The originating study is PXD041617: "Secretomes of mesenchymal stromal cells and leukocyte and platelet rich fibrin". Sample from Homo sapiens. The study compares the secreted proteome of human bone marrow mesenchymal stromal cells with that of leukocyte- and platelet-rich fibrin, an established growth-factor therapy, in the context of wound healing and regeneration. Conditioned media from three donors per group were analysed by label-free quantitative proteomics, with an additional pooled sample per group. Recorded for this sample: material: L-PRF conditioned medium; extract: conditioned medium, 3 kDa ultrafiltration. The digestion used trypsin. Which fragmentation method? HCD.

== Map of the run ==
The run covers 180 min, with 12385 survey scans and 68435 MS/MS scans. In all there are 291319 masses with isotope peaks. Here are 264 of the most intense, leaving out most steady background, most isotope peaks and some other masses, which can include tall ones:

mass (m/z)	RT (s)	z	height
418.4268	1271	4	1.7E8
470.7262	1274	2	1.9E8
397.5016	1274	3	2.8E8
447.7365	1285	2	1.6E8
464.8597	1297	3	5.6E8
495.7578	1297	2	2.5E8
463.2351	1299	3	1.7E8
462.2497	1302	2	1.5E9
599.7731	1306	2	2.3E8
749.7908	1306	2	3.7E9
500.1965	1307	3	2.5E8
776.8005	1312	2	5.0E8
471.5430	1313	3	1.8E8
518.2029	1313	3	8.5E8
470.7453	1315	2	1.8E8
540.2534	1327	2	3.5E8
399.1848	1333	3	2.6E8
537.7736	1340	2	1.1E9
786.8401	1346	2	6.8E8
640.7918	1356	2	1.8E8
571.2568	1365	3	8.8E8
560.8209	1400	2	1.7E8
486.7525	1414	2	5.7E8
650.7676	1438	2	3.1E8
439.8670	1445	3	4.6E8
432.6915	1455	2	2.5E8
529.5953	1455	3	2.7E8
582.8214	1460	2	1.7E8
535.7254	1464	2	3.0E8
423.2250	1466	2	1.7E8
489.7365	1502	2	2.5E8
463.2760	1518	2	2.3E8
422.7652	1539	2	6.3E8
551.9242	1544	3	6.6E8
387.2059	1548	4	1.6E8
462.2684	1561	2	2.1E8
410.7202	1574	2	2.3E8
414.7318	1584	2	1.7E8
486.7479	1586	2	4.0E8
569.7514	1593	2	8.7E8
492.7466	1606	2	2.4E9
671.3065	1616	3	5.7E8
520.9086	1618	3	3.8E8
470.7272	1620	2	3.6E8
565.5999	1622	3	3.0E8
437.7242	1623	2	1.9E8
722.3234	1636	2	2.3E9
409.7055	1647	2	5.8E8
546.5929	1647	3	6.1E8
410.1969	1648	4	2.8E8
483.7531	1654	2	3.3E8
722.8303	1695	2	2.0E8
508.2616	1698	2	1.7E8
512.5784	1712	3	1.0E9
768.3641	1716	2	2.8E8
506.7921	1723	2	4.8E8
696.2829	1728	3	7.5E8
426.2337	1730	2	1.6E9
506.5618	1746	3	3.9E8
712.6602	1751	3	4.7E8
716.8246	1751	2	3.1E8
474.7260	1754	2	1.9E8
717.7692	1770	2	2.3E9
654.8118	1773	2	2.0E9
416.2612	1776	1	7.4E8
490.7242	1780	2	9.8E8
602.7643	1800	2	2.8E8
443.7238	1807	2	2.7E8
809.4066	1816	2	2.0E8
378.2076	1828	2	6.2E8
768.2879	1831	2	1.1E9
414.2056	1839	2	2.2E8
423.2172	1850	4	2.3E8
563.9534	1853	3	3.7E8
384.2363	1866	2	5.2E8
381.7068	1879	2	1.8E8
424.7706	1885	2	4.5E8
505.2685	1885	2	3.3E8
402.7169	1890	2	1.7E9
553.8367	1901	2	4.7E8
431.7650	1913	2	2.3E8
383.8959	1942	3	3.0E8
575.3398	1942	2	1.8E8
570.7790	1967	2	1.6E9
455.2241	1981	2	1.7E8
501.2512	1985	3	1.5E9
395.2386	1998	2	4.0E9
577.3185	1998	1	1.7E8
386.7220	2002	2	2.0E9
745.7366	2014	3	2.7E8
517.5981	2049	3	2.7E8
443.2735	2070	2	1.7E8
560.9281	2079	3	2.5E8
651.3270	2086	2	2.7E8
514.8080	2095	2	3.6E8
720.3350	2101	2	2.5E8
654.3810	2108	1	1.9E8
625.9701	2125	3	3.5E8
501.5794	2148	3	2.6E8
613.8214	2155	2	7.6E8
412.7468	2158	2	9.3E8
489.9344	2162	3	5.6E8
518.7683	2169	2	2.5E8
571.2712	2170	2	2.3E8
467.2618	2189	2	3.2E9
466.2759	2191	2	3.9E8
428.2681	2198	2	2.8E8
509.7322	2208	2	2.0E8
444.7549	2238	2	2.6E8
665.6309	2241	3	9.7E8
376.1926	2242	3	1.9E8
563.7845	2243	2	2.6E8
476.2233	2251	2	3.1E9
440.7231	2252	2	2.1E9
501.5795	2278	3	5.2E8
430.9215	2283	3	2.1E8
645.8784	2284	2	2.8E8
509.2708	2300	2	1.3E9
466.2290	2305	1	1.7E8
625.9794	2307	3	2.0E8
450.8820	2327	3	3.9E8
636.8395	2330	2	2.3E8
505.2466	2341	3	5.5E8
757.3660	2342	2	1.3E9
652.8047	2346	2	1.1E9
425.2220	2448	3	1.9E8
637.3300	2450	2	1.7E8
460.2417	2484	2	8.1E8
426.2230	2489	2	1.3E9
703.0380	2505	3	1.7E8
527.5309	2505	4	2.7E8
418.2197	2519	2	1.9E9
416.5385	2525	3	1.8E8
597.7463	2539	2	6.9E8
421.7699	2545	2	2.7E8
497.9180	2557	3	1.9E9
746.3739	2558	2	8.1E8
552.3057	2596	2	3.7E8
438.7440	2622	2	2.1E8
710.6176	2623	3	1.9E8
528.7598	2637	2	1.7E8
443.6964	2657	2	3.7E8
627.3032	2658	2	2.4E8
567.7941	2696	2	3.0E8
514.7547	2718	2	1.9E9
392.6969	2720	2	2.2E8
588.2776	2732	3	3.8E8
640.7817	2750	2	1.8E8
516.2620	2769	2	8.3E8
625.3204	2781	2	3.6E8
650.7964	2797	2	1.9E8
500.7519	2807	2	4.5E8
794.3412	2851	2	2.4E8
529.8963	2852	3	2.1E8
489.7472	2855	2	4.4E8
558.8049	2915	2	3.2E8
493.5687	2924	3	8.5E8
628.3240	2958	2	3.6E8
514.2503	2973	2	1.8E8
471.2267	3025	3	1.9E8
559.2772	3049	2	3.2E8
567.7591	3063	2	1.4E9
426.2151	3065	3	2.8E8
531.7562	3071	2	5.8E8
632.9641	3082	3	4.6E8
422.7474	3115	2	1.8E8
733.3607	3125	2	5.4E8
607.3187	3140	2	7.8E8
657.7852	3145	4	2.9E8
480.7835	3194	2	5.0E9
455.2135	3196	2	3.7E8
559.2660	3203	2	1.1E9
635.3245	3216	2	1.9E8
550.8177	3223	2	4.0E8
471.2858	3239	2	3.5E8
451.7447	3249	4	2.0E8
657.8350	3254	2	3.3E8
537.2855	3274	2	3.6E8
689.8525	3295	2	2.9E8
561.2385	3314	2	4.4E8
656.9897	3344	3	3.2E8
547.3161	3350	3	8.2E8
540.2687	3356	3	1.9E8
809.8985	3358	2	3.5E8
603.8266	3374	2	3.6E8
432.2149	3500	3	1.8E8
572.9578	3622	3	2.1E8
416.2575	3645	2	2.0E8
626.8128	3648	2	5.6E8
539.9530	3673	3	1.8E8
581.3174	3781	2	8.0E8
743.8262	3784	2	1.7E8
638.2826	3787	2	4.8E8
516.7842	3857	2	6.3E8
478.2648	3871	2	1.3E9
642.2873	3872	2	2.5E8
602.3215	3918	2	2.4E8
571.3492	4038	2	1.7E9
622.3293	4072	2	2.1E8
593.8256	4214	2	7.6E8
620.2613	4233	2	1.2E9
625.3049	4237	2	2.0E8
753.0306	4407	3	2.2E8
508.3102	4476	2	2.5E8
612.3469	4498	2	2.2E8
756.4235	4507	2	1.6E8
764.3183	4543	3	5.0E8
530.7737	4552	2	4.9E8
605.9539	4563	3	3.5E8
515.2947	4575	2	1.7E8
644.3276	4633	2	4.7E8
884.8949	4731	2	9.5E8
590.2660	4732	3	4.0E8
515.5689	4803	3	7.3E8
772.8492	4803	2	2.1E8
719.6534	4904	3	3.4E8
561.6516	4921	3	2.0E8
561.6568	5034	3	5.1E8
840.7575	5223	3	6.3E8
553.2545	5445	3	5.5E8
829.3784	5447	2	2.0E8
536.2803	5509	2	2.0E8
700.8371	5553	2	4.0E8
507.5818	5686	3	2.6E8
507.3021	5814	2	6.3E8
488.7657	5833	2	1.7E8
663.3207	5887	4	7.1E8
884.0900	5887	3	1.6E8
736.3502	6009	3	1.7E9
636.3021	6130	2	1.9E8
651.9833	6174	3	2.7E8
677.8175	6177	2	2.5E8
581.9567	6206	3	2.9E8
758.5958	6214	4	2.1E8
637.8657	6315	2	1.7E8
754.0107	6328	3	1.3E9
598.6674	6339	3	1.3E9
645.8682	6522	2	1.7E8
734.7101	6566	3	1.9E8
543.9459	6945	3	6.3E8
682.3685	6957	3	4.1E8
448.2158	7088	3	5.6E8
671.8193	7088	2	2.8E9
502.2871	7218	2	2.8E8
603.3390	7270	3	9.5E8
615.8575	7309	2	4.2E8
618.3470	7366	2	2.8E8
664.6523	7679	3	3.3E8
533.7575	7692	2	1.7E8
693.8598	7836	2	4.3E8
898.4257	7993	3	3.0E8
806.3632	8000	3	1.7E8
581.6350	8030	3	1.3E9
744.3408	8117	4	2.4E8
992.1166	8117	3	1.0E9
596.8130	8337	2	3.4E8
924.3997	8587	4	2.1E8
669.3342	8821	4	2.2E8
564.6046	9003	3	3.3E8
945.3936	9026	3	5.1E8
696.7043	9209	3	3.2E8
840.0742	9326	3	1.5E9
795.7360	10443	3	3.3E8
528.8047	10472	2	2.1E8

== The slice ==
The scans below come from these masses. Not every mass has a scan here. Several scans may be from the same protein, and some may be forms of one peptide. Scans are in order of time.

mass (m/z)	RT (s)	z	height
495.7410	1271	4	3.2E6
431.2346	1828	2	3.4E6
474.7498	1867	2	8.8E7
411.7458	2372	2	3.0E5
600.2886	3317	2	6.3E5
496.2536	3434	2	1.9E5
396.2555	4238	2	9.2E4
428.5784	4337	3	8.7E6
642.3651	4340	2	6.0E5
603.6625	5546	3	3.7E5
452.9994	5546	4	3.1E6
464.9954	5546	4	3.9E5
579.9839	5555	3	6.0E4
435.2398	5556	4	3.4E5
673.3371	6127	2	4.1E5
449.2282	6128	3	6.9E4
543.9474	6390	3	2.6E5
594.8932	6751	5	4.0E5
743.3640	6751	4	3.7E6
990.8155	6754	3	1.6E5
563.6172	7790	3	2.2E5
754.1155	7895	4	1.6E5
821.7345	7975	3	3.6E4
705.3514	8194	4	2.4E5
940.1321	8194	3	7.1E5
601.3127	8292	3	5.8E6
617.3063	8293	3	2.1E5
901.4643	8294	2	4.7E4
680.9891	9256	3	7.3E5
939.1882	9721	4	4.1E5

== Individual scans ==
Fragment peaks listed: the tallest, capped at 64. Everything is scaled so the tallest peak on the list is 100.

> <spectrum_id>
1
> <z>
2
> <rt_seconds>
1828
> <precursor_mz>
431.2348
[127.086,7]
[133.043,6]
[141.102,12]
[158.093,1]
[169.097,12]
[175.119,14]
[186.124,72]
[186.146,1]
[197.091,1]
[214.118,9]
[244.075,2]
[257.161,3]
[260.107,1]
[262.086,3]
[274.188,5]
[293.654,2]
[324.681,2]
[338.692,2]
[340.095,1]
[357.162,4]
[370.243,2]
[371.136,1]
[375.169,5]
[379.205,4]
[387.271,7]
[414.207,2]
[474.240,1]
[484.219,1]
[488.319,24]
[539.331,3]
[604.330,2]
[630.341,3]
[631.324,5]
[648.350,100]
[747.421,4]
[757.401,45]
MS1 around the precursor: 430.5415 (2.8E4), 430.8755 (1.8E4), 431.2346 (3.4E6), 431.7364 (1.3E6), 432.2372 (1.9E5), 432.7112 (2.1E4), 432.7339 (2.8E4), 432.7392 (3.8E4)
Candidate: NVC(cam)TLVR - 99%
From: Neutrophil elastase (ELANE, P08246)
Peak labels:
- 133.043: imm C(cam)
- 158.093: y1-NH3
- 175.119: y1
- 186.124: a2
- 197.091: b2-NH3
- 214.118: b2
- 244.075: int. C(cam)T-H2O
- 257.161: y2-NH3
- 260.107: int. VC(cam)
- 262.086: int. C(cam)T
- 274.188: y2
- 324.681: y5^2+
- 357.162: int. C(cam)TL-H2O
- 370.243: y3-NH3
- 375.169: int. C(cam)TL
- 387.271: y3
- 474.240: int. VC(cam)TL
- 488.319: y4
- 630.341: y5-H2O
- 631.324: y5-NH3
- 648.350: y5
- 747.421: y6

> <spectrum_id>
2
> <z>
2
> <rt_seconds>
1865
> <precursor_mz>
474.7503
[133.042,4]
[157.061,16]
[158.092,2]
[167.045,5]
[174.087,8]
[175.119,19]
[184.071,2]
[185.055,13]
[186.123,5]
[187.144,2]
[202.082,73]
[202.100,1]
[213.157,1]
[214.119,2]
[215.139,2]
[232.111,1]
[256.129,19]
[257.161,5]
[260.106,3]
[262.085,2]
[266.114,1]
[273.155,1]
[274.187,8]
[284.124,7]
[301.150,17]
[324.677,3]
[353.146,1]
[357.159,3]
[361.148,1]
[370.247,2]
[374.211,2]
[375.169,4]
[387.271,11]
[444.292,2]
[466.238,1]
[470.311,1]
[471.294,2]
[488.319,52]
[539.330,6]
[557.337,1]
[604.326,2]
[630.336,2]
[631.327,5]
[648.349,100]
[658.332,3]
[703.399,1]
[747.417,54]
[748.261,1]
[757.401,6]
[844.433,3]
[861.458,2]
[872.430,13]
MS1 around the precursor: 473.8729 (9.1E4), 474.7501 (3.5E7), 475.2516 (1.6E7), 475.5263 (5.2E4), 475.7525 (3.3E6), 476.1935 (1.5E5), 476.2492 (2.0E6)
Against scan 1, this peptide measures about 87.03 Da heavier. Shared peaks include that scan's y1, y2, y3, y4, y5, y5^2+ and y6. Moved by the same mass: scan 1's b2 to 301.150 (b3 here).
Candidate: SNVC(cam)TLVR - 99%
From: Neutrophil elastase (ELANE, P08246)
Peak labels:
- 133.042: imm C(cam)
- 158.092: y1-NH3
- 174.087: a2
- 175.119: y1
- 184.071: b2-H2O
- 185.055: b2-NH3
- 186.123: int. NV-CO
- 187.144: int. TL-CO
- 202.082: b2
- 214.119: int. NV
- 215.139: int. TL
- 232.111: int. VC(cam)-CO
- 257.161: y2-NH3
- 260.106: int. VC(cam)
- 262.085: int. C(cam)T
- 273.155: a3
- 274.187: y2
- 284.124: b3-NH3
- 301.150: b3
- 324.677: y5^2+
- 357.159: int. C(cam)TL-H2O
- 370.247: y3-NH3
- 374.211: y6^2+
- 375.169: int. C(cam)TL
- 387.271: y3
- 466.238: precursor-NH3^2+
- 470.311: y4-H2O
- 471.294: y4-NH3
- 488.319: y4
- 630.336: y5-H2O
- 631.327: y5-NH3
- 648.349: y5
- 747.417: y6
- 844.433: y7-NH3
- 861.458: y7

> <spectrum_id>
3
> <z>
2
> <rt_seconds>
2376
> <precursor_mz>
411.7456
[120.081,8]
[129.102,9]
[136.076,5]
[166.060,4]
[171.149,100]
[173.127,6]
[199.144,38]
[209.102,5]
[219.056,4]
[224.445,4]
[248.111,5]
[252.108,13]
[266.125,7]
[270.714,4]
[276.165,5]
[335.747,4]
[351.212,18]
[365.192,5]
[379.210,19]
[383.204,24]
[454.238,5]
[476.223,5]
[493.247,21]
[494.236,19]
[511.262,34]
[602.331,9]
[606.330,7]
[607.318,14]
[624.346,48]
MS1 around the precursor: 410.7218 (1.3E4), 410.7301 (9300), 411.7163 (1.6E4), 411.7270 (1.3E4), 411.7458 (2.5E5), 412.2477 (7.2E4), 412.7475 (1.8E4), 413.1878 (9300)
Candidate: VVLGAHNL - 99%
From: Neutrophil elastase (ELANE, P08246)
Peak labels:
- 171.149: a2
- 199.144: b2
- 209.102: int. AH
- 252.108: int. HN
- 266.125: int. GAH
- 365.192: y3-H2O
- 379.210: int. LGAH
- 383.204: y3
- 454.238: y4
- 494.236: y5-NH3
- 511.262: y5
- 607.318: y6-NH3
- 624.346: y6

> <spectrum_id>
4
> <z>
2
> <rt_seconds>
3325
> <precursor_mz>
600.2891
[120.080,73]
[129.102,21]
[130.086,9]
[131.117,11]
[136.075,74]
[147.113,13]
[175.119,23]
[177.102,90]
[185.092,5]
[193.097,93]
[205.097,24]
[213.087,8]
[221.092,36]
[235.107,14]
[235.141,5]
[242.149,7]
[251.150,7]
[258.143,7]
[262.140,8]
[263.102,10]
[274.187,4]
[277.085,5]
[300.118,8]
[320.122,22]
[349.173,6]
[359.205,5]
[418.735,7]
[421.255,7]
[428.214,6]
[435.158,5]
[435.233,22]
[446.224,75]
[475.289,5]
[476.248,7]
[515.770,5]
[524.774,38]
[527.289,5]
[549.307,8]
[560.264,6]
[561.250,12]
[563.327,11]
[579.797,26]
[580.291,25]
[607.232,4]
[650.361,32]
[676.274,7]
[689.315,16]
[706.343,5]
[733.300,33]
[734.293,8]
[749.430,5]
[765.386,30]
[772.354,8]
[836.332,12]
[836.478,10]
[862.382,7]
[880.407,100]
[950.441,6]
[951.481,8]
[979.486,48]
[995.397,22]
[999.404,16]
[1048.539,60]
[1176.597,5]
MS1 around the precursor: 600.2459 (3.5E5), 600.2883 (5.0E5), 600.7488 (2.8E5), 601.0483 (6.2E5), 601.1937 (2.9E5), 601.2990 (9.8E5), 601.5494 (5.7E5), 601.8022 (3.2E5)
Candidate: GYVDDTQFVR - 99%
From: HLA class I histocompatibility antigen, A alpha chain (HLA-A, P04439) (or a close relative)
Peak labels:
- 120.080: imm F
- 136.075: imm Y
- 175.119: y1
- 193.097: a2
- 221.092: b2
- 274.187: y2
- 421.255: y3
- 476.248: int. TQFV
- 549.307: y4
- 650.361: y5
- 765.386: y6
- 880.407: y7
- 979.486: y8

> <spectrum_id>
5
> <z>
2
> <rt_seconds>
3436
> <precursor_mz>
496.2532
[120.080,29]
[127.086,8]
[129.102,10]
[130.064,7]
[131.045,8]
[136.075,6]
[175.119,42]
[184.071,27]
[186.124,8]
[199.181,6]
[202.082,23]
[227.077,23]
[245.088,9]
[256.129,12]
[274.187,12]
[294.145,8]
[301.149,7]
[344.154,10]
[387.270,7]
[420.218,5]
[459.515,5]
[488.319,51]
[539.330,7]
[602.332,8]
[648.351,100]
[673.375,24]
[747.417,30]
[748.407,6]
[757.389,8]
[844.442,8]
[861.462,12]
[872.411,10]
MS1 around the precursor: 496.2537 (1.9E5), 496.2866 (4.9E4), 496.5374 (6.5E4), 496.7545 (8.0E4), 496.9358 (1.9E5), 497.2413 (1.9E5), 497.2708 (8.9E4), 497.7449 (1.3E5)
Against scan 2, this peptide measures about 43.01 Da heavier. Recurring here: scan 2's y1, y2, y3, y4, y5, y6 and y7. Moved by the same mass: that scan's b2 to 245.088, b3 to 344.154.
Candidate: (carb)-SNVC(cam)TLVR - 90%
From: Neutrophil elastase (ELANE, P08246)
Peak labels:
- 131.045: b1
- 175.119: y1
- 227.077: b2-H2O
- 245.088: b2
- 274.187: y2
- 344.154: b3
- 387.270: y3
- 488.319: y4
- 648.351: y5
- 747.417: y6
- 844.442: y7-NH3
- 861.462: y7

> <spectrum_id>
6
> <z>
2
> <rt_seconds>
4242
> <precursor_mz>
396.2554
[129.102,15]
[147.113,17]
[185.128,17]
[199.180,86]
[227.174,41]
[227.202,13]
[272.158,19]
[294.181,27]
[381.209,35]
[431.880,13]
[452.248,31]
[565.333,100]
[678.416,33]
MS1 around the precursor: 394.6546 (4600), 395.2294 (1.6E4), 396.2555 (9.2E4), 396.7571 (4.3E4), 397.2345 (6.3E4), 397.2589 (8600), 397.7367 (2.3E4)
Candidate: LLLASFK - 99%
From: Syntaxin-8 (STX8, Q9UNK0)
Peak labels:
- 129.102: y1-H2O
- 147.113: y1
- 185.128: int. LA
- 199.180: a2
- 227.174: b2
- 272.158: int. LAS
- 294.181: y2
- 381.209: y3
- 452.248: y4
- 565.333: y5
- 678.416: y6

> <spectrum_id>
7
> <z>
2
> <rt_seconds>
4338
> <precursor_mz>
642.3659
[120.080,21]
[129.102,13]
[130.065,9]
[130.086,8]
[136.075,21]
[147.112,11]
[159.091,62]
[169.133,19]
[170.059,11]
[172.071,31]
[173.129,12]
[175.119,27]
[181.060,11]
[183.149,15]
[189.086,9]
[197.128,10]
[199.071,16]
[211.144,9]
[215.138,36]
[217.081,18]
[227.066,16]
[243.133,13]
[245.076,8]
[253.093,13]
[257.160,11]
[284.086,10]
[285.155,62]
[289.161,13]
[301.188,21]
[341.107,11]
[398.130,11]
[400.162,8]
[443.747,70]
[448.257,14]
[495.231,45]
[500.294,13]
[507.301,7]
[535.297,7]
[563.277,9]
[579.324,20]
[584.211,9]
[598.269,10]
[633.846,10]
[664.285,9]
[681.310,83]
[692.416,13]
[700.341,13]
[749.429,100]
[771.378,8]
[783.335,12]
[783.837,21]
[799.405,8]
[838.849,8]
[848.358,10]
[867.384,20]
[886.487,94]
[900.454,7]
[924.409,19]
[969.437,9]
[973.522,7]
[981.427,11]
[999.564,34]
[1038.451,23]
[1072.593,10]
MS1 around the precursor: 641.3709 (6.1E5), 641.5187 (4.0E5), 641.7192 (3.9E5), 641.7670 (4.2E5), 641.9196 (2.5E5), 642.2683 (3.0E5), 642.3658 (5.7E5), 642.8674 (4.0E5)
Candidate: NGLIHGIASFVR - 99%
From: Neutrophil elastase (ELANE, P08246)
Peak labels:
- 120.080: imm F
- 172.071: b2
- 175.119: y1
- 257.160: a3
- 285.155: b3
- 443.747: y8^2+
- 500.294: y9^2+
- 507.301: a5
- 535.297: b5
- 579.324: y5
- 633.846: precursor-NH3^2+
- 749.429: y7
- 886.487: y8
- 999.564: y9

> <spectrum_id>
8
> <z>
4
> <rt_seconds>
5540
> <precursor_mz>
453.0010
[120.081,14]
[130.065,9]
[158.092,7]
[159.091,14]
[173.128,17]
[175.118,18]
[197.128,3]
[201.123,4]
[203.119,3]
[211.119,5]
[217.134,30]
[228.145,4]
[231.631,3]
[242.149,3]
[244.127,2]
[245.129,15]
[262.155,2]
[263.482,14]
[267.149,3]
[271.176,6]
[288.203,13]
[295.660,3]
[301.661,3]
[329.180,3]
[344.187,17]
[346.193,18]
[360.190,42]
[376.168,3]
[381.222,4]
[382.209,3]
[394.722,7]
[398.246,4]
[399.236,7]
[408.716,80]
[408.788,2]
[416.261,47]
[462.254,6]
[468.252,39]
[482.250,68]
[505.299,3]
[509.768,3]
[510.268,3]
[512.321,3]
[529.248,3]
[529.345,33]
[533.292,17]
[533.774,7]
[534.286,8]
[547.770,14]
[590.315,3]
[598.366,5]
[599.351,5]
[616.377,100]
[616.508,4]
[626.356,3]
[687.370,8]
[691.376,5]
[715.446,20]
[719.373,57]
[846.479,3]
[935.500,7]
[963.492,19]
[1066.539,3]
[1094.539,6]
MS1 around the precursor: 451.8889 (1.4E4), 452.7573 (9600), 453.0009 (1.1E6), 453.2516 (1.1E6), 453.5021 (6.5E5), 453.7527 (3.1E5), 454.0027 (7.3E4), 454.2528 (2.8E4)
Candidate: ARPHAWPFMVSLQLR - 99%
From: Neutrophil elastase (ELANE, P08246)
Peak labels:
- 120.081: imm F
- 158.092: y1-NH3
- 159.091: imm W
- 173.128: int. SL-CO
- 175.118: y1
- 201.123: int. SL
- 211.119: b2-NH3
- 217.134: int. PF-CO
- 228.145: b2
- 231.631: b4^2+
- 242.149: int. LQ
- 245.129: int. PF
- 267.149: b5^2+
- 271.176: y2-NH3
- 288.203: y2
- 329.180: int. SLQ
- 360.190: b6^2+
- 376.168: int. PFM
- 399.236: y3-NH3
- 408.716: b7^2+
- 416.261: y3
- 462.254: b4
- 482.250: b8^2+
- 505.299: a5
- 512.321: y4-NH3
- 529.345: y4
- 533.292: b5
- 547.770: b9^2+
- 598.366: y5-H2O
- 599.351: y5-NH3
- 616.377: y5
- 691.376: a6
- 715.446: y6
- 719.373: b6
- 846.479: y7
- 935.500: a8
- 963.492: b8
- 1066.539: a9
- 1094.539: b9

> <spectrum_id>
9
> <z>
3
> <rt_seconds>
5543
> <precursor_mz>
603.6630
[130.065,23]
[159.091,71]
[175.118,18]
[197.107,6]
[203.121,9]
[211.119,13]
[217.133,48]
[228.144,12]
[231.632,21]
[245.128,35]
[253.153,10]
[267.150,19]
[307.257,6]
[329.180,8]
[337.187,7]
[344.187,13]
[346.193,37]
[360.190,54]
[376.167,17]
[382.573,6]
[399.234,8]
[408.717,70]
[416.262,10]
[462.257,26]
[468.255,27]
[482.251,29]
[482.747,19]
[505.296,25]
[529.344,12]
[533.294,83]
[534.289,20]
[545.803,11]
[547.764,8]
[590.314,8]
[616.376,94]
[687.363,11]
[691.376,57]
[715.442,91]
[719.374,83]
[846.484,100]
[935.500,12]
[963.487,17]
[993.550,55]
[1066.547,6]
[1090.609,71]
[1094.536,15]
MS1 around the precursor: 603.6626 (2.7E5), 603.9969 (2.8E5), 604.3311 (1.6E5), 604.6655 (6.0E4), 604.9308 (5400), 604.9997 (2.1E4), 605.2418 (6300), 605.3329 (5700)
Same neutral mass as scan 8, in a different charge state and at about the same time. The peaks in common include that scan's b9, b9^2+, y1, y3, y4, y5, y6 and y7.
Candidate: ARPHAWPFMVSLQLR - 99%
From: Neutrophil elastase (ELANE, P08246)
Peak labels:
- 159.091: imm W
- 175.118: y1
- 211.119: b2-NH3
- 217.133: int. PF-CO
- 228.144: b2
- 231.632: b4^2+
- 245.128: int. PF
- 267.150: b5^2+
- 329.180: int. SLQ
- 360.190: b6^2+
- 376.167: int. PFM
- 399.234: y3-NH3
- 408.717: b7^2+
- 416.262: y3
- 462.257: b4
- 482.251: b8^2+
- 505.296: a5
- 529.344: y4
- 533.294: b5
- 545.803: y9^2+
- 547.764: b9^2+
- 616.376: y5
- 691.376: a6
- 715.442: y6
- 719.374: b6
- 846.484: y7
- 935.500: a8
- 963.487: b8
- 993.550: y8
- 1090.609: y9
- 1094.536: b9

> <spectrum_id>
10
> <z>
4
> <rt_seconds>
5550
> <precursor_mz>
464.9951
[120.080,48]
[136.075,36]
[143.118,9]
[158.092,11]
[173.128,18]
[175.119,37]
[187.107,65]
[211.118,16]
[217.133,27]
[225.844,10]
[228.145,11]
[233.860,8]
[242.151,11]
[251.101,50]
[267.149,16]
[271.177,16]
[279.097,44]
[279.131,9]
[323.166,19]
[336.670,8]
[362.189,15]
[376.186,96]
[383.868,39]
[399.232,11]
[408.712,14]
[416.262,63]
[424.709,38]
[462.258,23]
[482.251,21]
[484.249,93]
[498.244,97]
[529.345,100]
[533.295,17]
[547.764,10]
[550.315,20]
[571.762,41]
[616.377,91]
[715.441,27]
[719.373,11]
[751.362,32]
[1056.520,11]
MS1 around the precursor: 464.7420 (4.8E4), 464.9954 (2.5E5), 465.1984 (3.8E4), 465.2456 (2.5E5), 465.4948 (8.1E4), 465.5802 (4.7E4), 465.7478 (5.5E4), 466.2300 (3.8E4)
Relative to scan 8, the neutral mass is about 47.98 Da heavier. Shared peaks include that scan's b4, b5, b5^2+, y1, y3, y4, y5 and y6. Moved by the same mass, divided by the ion's charge: scan 8's b9^2+ to 571.762.
Candidate: ARPHAW(diox)PFM(ox)VSLQLR - 90%
From: Neutrophil elastase (ELANE, P08246)
Peak labels:
- 120.080: imm F
- 158.092: y1-NH3
- 175.119: y1
- 187.107: int. VS
- 211.118: b2-NH3
- 228.145: b2
- 242.151: int. LQ
- 267.149: b5^2+
- 271.177: y2-NH3
- 376.186: b6^2+
- 399.232: y3-NH3
- 416.262: y3
- 424.709: b7^2+
- 462.258: b4
- 498.244: b8^2+
- 529.345: y4
- 533.295: b5
- 571.762: b9^2+
- 616.377: y5
- 715.441: y6
- 751.362: b6

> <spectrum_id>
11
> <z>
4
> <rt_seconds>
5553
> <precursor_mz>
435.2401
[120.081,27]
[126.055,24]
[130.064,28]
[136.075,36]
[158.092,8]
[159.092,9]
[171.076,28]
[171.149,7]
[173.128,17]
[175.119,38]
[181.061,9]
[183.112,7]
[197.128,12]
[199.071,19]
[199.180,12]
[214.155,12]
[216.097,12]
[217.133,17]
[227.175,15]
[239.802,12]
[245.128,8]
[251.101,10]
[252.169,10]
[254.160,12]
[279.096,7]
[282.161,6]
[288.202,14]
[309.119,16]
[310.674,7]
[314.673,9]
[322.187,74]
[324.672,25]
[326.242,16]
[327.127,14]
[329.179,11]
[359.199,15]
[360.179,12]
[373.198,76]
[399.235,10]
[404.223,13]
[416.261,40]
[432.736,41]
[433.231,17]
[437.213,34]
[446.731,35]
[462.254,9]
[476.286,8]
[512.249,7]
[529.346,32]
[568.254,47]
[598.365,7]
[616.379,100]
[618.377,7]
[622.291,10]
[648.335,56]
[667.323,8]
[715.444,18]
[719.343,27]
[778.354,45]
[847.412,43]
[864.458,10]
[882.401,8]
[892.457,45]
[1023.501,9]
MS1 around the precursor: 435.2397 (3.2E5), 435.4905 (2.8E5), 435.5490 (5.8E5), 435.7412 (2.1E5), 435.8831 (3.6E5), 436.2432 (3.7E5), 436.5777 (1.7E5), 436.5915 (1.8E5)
Against scan 9, this peptide measures about 71.04 Da lighter. The peaks in common include that scan's y1, y3, y4, y5 and y6. Shifted by that mass, divided by the ion's charge: that scan's b5 to 462.254 (b4 here), b6 to 648.335 (b5 here), b6^2+ to 324.672 (b5^2+ here), b7^2+ to 373.198 (b6^2+ here), b8 to 892.457 (b7 here).
Candidate: RPHAWPFMVSLQLR - 99%
From: Neutrophil elastase (ELANE, P08246)
Peak labels:
- 120.081: imm F
- 158.092: y1-NH3
- 159.092: imm W
- 175.119: y1
- 217.133: int. PF-CO
- 245.128: int. PF
- 254.160: b2
- 288.202: y2
- 324.672: b5^2+
- 329.179: int. SLQ
- 373.198: b6^2+
- 399.235: y3-NH3
- 416.261: y3
- 446.731: b7^2+
- 462.254: b4
- 512.249: b8^2+
- 529.346: y4
- 598.365: y5-H2O
- 616.379: y5
- 648.335: b5
- 715.444: y6
- 864.458: a7
- 892.457: b7
- 1023.501: b8

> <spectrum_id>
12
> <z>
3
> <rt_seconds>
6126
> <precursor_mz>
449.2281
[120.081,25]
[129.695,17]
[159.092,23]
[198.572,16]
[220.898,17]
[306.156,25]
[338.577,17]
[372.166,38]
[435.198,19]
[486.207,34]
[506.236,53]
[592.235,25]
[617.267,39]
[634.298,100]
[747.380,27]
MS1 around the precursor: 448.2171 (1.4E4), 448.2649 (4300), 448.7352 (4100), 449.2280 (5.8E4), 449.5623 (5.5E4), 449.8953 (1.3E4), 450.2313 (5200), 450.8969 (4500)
Candidate: NAWNIIQAEMR - 99%
From: Tetraspanin-9 (TSPAN9, O75954)
Peak labels:
- 159.092: imm W
- 306.156: y2
- 372.166: b3
- 435.198: y3
- 486.207: b4
- 506.236: y4
- 617.267: y5-NH3
- 634.298: y5
- 747.380: y6

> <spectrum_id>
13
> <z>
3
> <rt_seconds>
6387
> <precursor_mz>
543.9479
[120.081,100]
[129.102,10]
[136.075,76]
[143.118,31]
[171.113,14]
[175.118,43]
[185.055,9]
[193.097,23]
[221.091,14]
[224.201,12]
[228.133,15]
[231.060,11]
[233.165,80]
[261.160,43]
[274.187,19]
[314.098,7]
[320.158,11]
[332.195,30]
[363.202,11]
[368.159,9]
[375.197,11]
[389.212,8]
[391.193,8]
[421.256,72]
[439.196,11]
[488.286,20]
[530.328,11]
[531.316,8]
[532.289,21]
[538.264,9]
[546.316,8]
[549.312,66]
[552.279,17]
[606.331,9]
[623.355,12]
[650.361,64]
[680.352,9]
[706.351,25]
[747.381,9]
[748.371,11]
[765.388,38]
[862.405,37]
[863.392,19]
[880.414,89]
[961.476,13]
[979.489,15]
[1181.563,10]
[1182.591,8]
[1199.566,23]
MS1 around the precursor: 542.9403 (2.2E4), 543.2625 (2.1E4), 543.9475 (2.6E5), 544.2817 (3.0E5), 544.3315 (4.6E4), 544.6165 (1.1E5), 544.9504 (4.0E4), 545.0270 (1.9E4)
Against scan 4, this peptide measures about 430.26 Da heavier. Shared peaks include scan 4's y1, y2, y3, y4, y5, y6, y7 and y8.
Candidate: FIAVGYVDDTQFVR - 99%
From: HLA class I histocompatibility antigen, A alpha chain (HLA-A, P04439)
Peak labels:
- 120.081: imm F
- 136.075: imm Y
- 143.118: int. AV-CO
- 171.113: int. AV
- 175.118: y1
- 193.097: int. GY-CO
- 221.091: int. GY
- 228.133: int. AVG
- 231.060: int. DD
- 233.165: a2
- 261.160: b2
- 274.187: y2
- 320.158: int. VGY
- 332.195: b3
- 391.193: int. AVGY
- 421.256: y3
- 488.286: b5
- 532.289: y4-NH3
- 549.312: y4
- 650.361: y5
- 747.381: y6-H2O
- 765.388: y6
- 862.405: y7-H2O
- 863.392: y7-NH3
- 880.414: y7
- 961.476: y8-H2O
- 979.489: y8
- 1181.563: y10-H2O
- 1199.566: y10

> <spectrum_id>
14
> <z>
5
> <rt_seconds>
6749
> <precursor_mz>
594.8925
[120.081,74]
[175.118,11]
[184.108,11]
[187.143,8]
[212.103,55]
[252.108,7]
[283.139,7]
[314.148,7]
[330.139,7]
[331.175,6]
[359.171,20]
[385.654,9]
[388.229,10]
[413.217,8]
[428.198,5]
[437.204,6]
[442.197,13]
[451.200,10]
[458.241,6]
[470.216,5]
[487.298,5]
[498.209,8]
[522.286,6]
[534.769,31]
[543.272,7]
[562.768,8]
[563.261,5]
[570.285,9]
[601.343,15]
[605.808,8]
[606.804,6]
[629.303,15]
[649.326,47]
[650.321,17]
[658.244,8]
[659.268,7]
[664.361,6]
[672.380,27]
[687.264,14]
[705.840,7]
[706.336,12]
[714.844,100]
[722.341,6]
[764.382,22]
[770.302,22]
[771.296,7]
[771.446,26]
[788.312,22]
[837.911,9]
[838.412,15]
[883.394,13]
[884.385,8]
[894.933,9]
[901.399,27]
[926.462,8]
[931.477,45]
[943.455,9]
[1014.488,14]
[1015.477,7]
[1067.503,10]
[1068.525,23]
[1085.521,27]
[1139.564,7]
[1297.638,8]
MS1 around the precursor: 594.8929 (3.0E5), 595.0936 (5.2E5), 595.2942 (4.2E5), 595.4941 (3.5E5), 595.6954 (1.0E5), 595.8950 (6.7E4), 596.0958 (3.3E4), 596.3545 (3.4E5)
Candidate: GGHFC(cam)GATLIAPNFVMSAAHC(cam)VANVNVR - 99%
From: Neutrophil elastase (ELANE, P08246)
Peak labels:
- 120.081: imm F
- 175.118: y1
- 184.108: int. PN-CO
- 212.103: int. PN
- 252.108: b3
- 283.139: int. APN
- 359.171: int. PNF
- 385.654: b8-H2O^2+
- 388.229: y3
- 442.197: b9-H2O^2+
- 451.200: b9^2+
- 458.241: int. PNFV
- 487.298: y4
- 534.769: y9^2+
- 543.272: b11^2+
- 570.285: y10^2+
- 601.343: y5
- 605.808: y11^2+
- 629.303: y17^3+
- 649.326: y12^2+
- 659.268: a7
- 672.380: y6
- 687.264: b7
- 705.840: y13-H2O^2+
- 706.336: y13-NH3^2+
- 714.844: y13^2+
- 722.341: b14^2+
- 764.382: y14^2+
- 770.302: b8-H2O
- 771.446: y7
- 788.312: b8
- 837.911: y15^2+
- 838.412: y15^2+ isotope
- 883.394: b9-H2O
- 894.933: y16^2+
- 901.399: b9
- 931.477: y8
- 943.455: y17^2+
- 1014.488: b10
- 1067.503: b11-H2O
- 1068.525: y9
- 1085.521: b11
- 1139.564: y10
- 1297.638: y12

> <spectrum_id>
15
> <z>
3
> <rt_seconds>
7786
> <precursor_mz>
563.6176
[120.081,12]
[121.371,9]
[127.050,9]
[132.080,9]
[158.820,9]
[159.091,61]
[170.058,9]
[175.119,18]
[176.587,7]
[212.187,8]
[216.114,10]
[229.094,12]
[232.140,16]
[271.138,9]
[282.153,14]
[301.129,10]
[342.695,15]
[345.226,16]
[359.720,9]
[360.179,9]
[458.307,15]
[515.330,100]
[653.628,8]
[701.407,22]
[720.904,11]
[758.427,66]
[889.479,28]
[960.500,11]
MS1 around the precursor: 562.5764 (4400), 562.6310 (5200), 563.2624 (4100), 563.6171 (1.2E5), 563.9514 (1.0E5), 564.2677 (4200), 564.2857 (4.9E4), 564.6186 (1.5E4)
Candidate: GNGVQC(cam)LAMGWGLLGR - 99%
From: Neutrophil elastase (ELANE, P08246)
Peak labels:
- 159.091: imm W
- 175.119: y1
- 229.094: b3
- 232.140: y2
- 271.138: int. NGV
- 301.129: int. GWG
- 342.695: y6-NH3^2+
- 345.226: y3
- 458.307: y4
- 515.330: y5
- 701.407: y6
- 758.427: y7
- 889.479: y8
- 960.500: y9

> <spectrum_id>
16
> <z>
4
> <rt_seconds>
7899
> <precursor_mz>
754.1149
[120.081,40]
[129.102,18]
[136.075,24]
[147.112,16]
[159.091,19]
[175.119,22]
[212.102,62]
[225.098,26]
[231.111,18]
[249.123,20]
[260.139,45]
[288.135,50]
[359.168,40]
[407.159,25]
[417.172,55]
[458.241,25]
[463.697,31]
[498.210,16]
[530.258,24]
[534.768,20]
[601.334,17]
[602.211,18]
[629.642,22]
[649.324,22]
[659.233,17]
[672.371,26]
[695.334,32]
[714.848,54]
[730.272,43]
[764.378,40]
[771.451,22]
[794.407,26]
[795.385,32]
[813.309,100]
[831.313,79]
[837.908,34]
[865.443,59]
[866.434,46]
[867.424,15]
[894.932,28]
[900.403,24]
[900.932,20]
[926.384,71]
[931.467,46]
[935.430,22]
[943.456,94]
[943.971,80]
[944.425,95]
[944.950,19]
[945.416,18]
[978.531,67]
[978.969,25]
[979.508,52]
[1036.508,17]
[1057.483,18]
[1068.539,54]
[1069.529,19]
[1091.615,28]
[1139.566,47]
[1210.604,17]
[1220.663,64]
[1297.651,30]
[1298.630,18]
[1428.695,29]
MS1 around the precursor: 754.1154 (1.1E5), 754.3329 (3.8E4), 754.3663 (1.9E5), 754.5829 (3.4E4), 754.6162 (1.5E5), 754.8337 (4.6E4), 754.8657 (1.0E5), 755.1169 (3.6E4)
Relative to scan 14, the neutral mass is about 43.00 Da heavier. The peaks in common include scan 14's y10, y12, y12^2+, y13^2+, y14^2+, y15^2+, y16^2+ and y17^2+. Shifted by that mass: that scan's b7 to 730.272, b8 to 831.313, b10 to 1057.483.
Candidate: (carb)-GGHFC(cam)GATLIAPNFVMSAAHC(cam)VANVNVR - 75%
From: Neutrophil elastase (ELANE, P08246), if the peptide is right
Peak labels:
- 120.081: imm F
- 175.119: y1
- 212.102: int. PN
- 359.168: int. PNF
- 407.159: b8-H2O^2+
- 463.697: b9-H2O^2+
- 534.768: y9^2+
- 601.334: y5
- 602.211: b5
- 649.324: y12^2+
- 659.233: b6
- 672.371: y6
- 714.848: y13^2+
- 730.272: b7
- 764.378: y14^2+
- 771.451: y7
- 813.309: b8-H2O
- 831.313: b8
- 837.908: y15^2+
- 894.932: y16^2+
- 926.384: b9-H2O
- 931.467: y8
- 943.456: y17^2+
- 978.969: y18^2+
- 1057.483: b10
- 1068.539: y9
- 1139.566: y10
- 1210.604: y11
- 1297.651: y12
- 1428.695: y13

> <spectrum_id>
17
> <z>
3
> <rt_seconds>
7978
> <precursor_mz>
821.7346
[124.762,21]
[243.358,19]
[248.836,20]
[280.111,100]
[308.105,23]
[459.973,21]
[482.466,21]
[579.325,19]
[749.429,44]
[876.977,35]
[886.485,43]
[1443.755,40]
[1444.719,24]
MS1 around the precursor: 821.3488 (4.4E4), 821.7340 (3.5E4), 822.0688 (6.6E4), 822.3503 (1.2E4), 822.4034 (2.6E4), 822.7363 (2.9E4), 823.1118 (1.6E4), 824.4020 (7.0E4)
Compared with scan 7, the neutral mass is about 1179.46 Da heavier. Shared peaks include that scan's y5, y7 and y8.
Candidate: C(cam)FGDSGSPLVC(cam)NGLIHGIASFVR - 90%
From: Neutrophil elastase (ELANE, P08246)
Peak labels:
- 280.111: a2
- 308.105: b2
- 579.325: y5
- 749.429: y7
- 876.977: y16^2+
- 886.485: y8
- 1443.755: y13

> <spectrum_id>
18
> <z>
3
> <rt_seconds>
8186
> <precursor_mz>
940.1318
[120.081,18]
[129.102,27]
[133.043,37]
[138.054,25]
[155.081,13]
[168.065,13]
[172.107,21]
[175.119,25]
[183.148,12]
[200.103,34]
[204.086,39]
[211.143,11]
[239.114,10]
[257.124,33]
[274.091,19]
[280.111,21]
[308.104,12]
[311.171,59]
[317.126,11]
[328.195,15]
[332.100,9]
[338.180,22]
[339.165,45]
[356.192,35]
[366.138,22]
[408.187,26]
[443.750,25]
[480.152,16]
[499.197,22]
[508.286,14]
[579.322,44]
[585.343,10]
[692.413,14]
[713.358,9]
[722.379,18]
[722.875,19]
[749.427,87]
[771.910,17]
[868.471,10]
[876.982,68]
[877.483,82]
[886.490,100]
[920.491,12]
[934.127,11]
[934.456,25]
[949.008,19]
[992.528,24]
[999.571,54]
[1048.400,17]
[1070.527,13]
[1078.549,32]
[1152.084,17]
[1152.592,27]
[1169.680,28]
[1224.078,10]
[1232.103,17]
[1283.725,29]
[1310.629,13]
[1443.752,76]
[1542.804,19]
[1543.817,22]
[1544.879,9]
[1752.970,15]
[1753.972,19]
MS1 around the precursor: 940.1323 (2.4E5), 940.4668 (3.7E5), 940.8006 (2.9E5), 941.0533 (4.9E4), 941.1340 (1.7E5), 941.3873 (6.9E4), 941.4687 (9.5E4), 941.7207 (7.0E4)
Relative to scan 17, the neutral mass is about 355.19 Da heavier. The peaks in common include that scan's y5, y7, y8, y13 and y16^2+.
Candidate: QAGVC(cam)FGDSGSPLVC(cam)NGLIHGIASFVR - 99%
From: Neutrophil elastase (ELANE, P08246)
Peak labels:
- 120.081: imm F
- 133.043: imm C(cam)
- 172.107: a2
- 175.119: y1
- 183.148: int. PL-CO
- 200.103: b2
- 211.143: int. PL
- 239.114: b3-H2O
- 257.124: b3
- 280.111: int. C(cam)F-CO
- 308.104: int. C(cam)F
- 317.126: int. GVC(cam)
- 332.100: int. C(cam)NG
- 338.180: b4-H2O
- 339.165: b4-NH3
- 356.192: b4
- 443.750: y8^2+
- 480.152: int. C(cam)FGD
- 499.197: b5-NH3
- 508.286: y4
- 579.322: y5
- 585.343: y11^2+
- 692.413: y6
- 722.379: y13^2+
- 722.875: y13^2+ isotope
- 749.427: y7
- 771.910: y14^2+
- 868.471: y8-H2O
- 876.982: y16^2+
- 877.483: y16^2+ isotope
- 886.490: y8
- 920.491: y17^2+
- 934.127: precursor-H2O^3+
- 934.456: precursor-NH3^3+
- 949.008: y18^2+
- 992.528: y19^2+
- 999.571: y9
- 1078.549: y21^2+
- 1152.084: y22^2+
- 1152.592: y22^2+ isotope
- 1169.680: y11
- 1232.103: y23^2+
- 1283.725: y12
- 1443.752: y13
- 1752.970: y16
- 1753.972: y16 isotope

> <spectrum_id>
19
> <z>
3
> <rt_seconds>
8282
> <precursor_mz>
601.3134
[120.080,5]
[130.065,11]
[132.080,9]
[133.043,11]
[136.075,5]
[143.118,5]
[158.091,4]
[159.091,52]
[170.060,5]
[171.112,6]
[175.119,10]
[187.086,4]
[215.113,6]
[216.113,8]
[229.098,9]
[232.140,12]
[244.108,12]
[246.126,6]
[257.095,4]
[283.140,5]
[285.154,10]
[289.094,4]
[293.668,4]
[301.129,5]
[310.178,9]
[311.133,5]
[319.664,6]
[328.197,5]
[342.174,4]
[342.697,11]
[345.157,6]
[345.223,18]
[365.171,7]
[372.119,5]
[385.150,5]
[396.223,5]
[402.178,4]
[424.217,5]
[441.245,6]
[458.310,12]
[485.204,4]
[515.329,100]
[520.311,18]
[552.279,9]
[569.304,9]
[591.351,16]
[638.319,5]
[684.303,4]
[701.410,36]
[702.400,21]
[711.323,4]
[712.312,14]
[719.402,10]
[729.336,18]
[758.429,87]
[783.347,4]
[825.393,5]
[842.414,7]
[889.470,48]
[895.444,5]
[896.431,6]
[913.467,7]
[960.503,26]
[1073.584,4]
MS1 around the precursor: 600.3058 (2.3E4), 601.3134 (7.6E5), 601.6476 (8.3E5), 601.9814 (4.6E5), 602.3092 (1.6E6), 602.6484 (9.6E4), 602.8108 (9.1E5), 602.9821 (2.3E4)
Compared with scan 15, the neutral mass is about 113.09 Da heavier. Recurring here: scan 15's y2, y3, y4, y5, y6, y7, y8 and y9. Shifted by that mass: that scan's b3 to 342.174 (b4 here).
Candidate: LGNGVQC(cam)LAMGWGLLGR - 99%
From: Neutrophil elastase (ELANE, P08246)
Peak labels:
- 133.043: imm C(cam)
- 143.118: a2
- 158.091: y1-NH3
- 159.091: imm W
- 171.112: b2
- 175.119: y1
- 215.113: y2-NH3
- 216.113: int. GW-CO
- 232.140: y2
- 244.108: int. GW
- 285.154: b3
- 289.094: int. QC(cam)
- 301.129: int. GWG
- 328.197: y3-NH3
- 342.174: b4
- 342.697: y6-NH3^2+
- 345.157: int. C(cam)LA
- 345.223: y3
- 402.178: int. QC(cam)L
- 424.217: b5-NH3
- 441.245: b5
- 458.310: y4
- 515.329: y5
- 552.279: b6-NH3
- 569.304: b6
- 701.410: y6
- 711.323: b7-H2O
- 712.312: b7-NH3
- 729.336: b7
- 758.429: y7
- 825.393: b8-NH3
- 842.414: b8
- 889.470: y8
- 895.444: b9-H2O
- 896.431: b9-NH3
- 913.467: b9
- 960.503: y9
- 1073.584: y10

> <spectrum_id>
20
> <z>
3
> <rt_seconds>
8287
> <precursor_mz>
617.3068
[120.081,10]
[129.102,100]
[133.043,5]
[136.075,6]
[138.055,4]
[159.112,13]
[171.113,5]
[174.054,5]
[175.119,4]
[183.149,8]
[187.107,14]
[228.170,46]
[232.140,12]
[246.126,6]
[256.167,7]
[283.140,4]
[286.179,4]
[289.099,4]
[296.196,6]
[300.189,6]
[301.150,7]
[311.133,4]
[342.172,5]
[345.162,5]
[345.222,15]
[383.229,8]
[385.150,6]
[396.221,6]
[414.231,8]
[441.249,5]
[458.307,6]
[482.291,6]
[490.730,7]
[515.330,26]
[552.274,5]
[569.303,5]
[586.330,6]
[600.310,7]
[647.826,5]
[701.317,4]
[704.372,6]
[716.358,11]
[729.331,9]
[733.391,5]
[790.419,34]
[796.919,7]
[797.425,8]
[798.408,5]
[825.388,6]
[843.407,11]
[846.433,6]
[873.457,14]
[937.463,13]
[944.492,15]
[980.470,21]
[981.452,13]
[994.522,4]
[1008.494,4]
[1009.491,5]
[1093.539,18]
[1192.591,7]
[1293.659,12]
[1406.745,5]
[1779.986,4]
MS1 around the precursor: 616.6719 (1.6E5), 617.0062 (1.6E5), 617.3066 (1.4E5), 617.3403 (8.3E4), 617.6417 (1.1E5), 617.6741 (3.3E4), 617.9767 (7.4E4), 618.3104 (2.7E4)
Relative to scan 19, this peptide measures about 47.98 Da heavier. The peaks in common include scan 19's b5, b6, b7, y1, y2, y3, y4 and y5. Shifted by that mass: scan 19's y8 to 937.463, y9 to 1008.494.
Candidate: LGNGVQC(cam)LAM(ox)GW(diox)GLLGR - 90%
From: Neutrophil elastase (ELANE, P08246)
Peak labels:
- 133.043: imm C(cam)
- 171.113: b2
- 175.119: y1
- 232.140: y2
- 342.172: b4
- 345.222: y3
- 441.249: b5
- 458.307: y4
- 515.330: y5
- 552.274: b6-NH3
- 569.303: b6
- 729.331: b7
- 733.391: y6
- 790.419: y7
- 825.388: b8-NH3
- 873.457: y8-CH4SO
- 937.463: y8
- 944.492: y9-CH4SO
- 1008.494: y9
- 1009.491: y9 isotope

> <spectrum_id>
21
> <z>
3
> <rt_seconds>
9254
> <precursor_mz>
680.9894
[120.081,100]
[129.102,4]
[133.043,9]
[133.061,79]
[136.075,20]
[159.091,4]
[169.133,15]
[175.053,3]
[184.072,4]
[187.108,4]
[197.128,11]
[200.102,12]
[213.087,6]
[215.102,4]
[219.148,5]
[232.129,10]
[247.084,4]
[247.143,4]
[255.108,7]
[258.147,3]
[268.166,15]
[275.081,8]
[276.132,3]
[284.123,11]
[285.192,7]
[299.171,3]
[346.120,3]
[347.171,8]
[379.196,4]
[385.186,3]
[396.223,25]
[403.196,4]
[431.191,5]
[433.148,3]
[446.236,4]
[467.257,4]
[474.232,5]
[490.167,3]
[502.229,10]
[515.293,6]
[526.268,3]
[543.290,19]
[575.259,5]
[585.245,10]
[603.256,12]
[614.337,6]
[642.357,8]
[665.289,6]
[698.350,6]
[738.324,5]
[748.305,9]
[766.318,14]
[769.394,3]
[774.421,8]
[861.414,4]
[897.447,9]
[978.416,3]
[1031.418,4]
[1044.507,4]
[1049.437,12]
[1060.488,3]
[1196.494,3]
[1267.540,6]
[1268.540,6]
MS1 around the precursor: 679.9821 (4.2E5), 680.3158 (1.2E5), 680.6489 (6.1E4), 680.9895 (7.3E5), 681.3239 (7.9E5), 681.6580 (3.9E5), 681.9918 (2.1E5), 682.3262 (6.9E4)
Candidate: GGC(cam)ASGLYPDAFAPVAQFVN - 99%
From: Neutrophil elastase (ELANE, P08246)
Peak labels:
- 120.081: imm F
- 133.043: imm C(cam)
- 133.061: y1
- 136.075: imm Y
- 169.133: int. PV-CO
- 197.128: int. PV
- 200.102: int. AQ
- 213.087: int. PD
- 215.102: y2-NH3
- 219.148: int. FV-CO
- 232.129: y2
- 247.084: a3
- 247.143: int. FV
- 258.147: int. SGL
- 268.166: int. APV
- 275.081: b3
- 276.132: int. QF
- 284.123: int. PDA
- 299.171: int. VAQ
- 346.120: b4
- 347.171: int. AQF
- 379.196: y3
- 396.223: int. PVAQ
- 431.191: int. PDAF
- 433.148: b5
- 490.167: b6
- 502.229: int. PDAFA
- 543.290: int. PVAQF
- 575.259: a7
- 585.245: b7-H2O
- 603.256: b7
- 642.357: int. PVAQFV
- 738.324: a8
- 748.305: b8-H2O
- 766.318: b8
- 774.421: y7
- 978.416: b10
- 1031.418: b11-H2O
- 1049.437: b11
- 1196.494: b12
- 1267.540: b13
- 1268.540: b13 isotope

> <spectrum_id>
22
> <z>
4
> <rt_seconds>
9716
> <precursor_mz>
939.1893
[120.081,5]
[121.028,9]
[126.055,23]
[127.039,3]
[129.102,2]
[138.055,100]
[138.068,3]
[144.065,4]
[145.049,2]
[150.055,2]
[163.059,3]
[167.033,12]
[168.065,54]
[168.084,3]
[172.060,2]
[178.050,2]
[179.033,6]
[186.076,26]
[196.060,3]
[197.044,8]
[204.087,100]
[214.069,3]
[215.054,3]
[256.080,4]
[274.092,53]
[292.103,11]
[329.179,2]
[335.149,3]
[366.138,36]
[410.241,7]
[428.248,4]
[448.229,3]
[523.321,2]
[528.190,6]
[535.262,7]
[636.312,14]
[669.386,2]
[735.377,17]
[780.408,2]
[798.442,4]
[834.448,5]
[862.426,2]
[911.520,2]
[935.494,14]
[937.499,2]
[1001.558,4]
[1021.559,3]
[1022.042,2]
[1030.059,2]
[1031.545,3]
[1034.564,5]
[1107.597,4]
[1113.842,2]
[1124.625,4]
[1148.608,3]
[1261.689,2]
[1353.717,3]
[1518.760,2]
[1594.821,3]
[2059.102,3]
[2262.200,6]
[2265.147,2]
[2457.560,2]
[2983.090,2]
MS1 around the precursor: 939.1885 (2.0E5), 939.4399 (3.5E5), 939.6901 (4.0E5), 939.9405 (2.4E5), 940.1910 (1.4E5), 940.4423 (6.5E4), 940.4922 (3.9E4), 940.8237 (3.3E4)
Candidate: GIASVLQELNVTVVTSLC(cam)R plus an N-glycan near 1695 Da; its composition is open - 90%
From: Neutrophil elastase (ELANE, P08246)
Peak labels:
- 138.055: HexNAc fragment
- 144.065: HexNAc fragment
- 168.065: HexNAc-2H2O
- 186.076: HexNAc-H2O
- 204.087: HexNAc
- 274.092: NeuAc-H2O
- 292.103: NeuAc
- 329.179: b4
- 335.149: y2
- 366.138: HexHexNAc
- 410.241: b5-H2O
- 428.248: b5
- 448.229: y3
- 523.321: b6-H2O
- 528.190: Hex2HexNAc
- 535.262: y4
- 636.312: y5
- 669.386: b7
- 735.377: y6
- 798.442: b8
- 834.448: y7
- 911.520: b9
- 935.494: y8
- 1001.558: y18^2+
- 1030.059: Y0^2+
- 1034.564: y9
- 1107.597: b11-NH3
- 1124.625: b11
- 1148.608: y10
- 1261.689: y11
- 2059.102: Y0
- 2262.200: Y1

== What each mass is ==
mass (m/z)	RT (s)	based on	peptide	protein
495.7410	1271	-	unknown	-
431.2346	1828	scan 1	NVC(cam)TLVR	ELANE
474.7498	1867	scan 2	SNVC(cam)TLVR	ELANE
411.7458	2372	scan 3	VVLGAHNL	ELANE
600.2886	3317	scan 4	GYVDDTQFVR	HLA-A (or a close relative)
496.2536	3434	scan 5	(carb)-SNVC(cam)TLVR	ELANE
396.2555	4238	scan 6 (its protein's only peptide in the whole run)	LLLASFK	STX8 (rests on one peptide)
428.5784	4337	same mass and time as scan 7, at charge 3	NGLIHGIASFVR	ELANE
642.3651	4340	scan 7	NGLIHGIASFVR	ELANE
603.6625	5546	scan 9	ARPHAWPFMVSLQLR	ELANE
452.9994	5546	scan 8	ARPHAWPFMVSLQLR	ELANE
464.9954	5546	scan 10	ARPHAW(diox)PFM(ox)VSLQLR	ELANE
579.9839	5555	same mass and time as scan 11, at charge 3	RPHAWPFMVSLQLR	ELANE
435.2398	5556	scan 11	RPHAWPFMVSLQLR	ELANE
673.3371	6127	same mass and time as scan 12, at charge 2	NAWNIIQAEMR	TSPAN9
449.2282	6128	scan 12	NAWNIIQAEMR	TSPAN9
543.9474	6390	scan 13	FIAVGYVDDTQFVR	HLA-A
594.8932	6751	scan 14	GGHFC(cam)GATLIAPNFVMSAAHC(cam)VANVNVR	ELANE
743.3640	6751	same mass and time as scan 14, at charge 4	GGHFC(cam)GATLIAPNFVMSAAHC(cam)VANVNVR	ELANE
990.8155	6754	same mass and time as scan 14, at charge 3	GGHFC(cam)GATLIAPNFVMSAAHC(cam)VANVNVR	ELANE
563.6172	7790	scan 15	GNGVQC(cam)LAMGWGLLGR	ELANE
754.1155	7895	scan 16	(carb)-GGHFC(cam)GATLIAPNFVMSAAHC(cam)VANVNVR (uncertain)	ELANE, if the peptide is right
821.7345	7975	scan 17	C(cam)FGDSGSPLVC(cam)NGLIHGIASFVR	ELANE
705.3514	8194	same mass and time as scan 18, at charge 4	QAGVC(cam)FGDSGSPLVC(cam)NGLIHGIASFVR	ELANE
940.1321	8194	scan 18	QAGVC(cam)FGDSGSPLVC(cam)NGLIHGIASFVR	ELANE
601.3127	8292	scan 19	LGNGVQC(cam)LAMGWGLLGR	ELANE
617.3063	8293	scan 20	LGNGVQC(cam)LAM(ox)GW(diox)GLLGR	ELANE
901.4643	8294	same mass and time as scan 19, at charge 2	LGNGVQC(cam)LAMGWGLLGR	ELANE
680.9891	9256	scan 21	GGC(cam)ASGLYPDAFAPVAQFVN	ELANE
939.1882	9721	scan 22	GIASVLQELNVTVVTSLC(cam)R plus an N-glycan near 1695 Da; its composition is open	ELANE

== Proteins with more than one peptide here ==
- Scans 1, 2, 3, 5, 7, 8, 9, 10, 11, 14, 15, 17, 18, 19, 20, 21 and 22: 13 peptides of Neutrophil elastase (ELANE, P08246). These scans cover residues 36-78, 82-89, 145-161, 164-182, 184-191 and 194-240 of its 267 residues. Scan 16 may belong here too.
- Scans 4 and 13: 2 peptides of HLA class I histocompatibility antigen, A alpha chain (HLA-A, P04439). These scans cover residues 46-59 of its 365 residues. 1 of the peptides could also come from a close relative.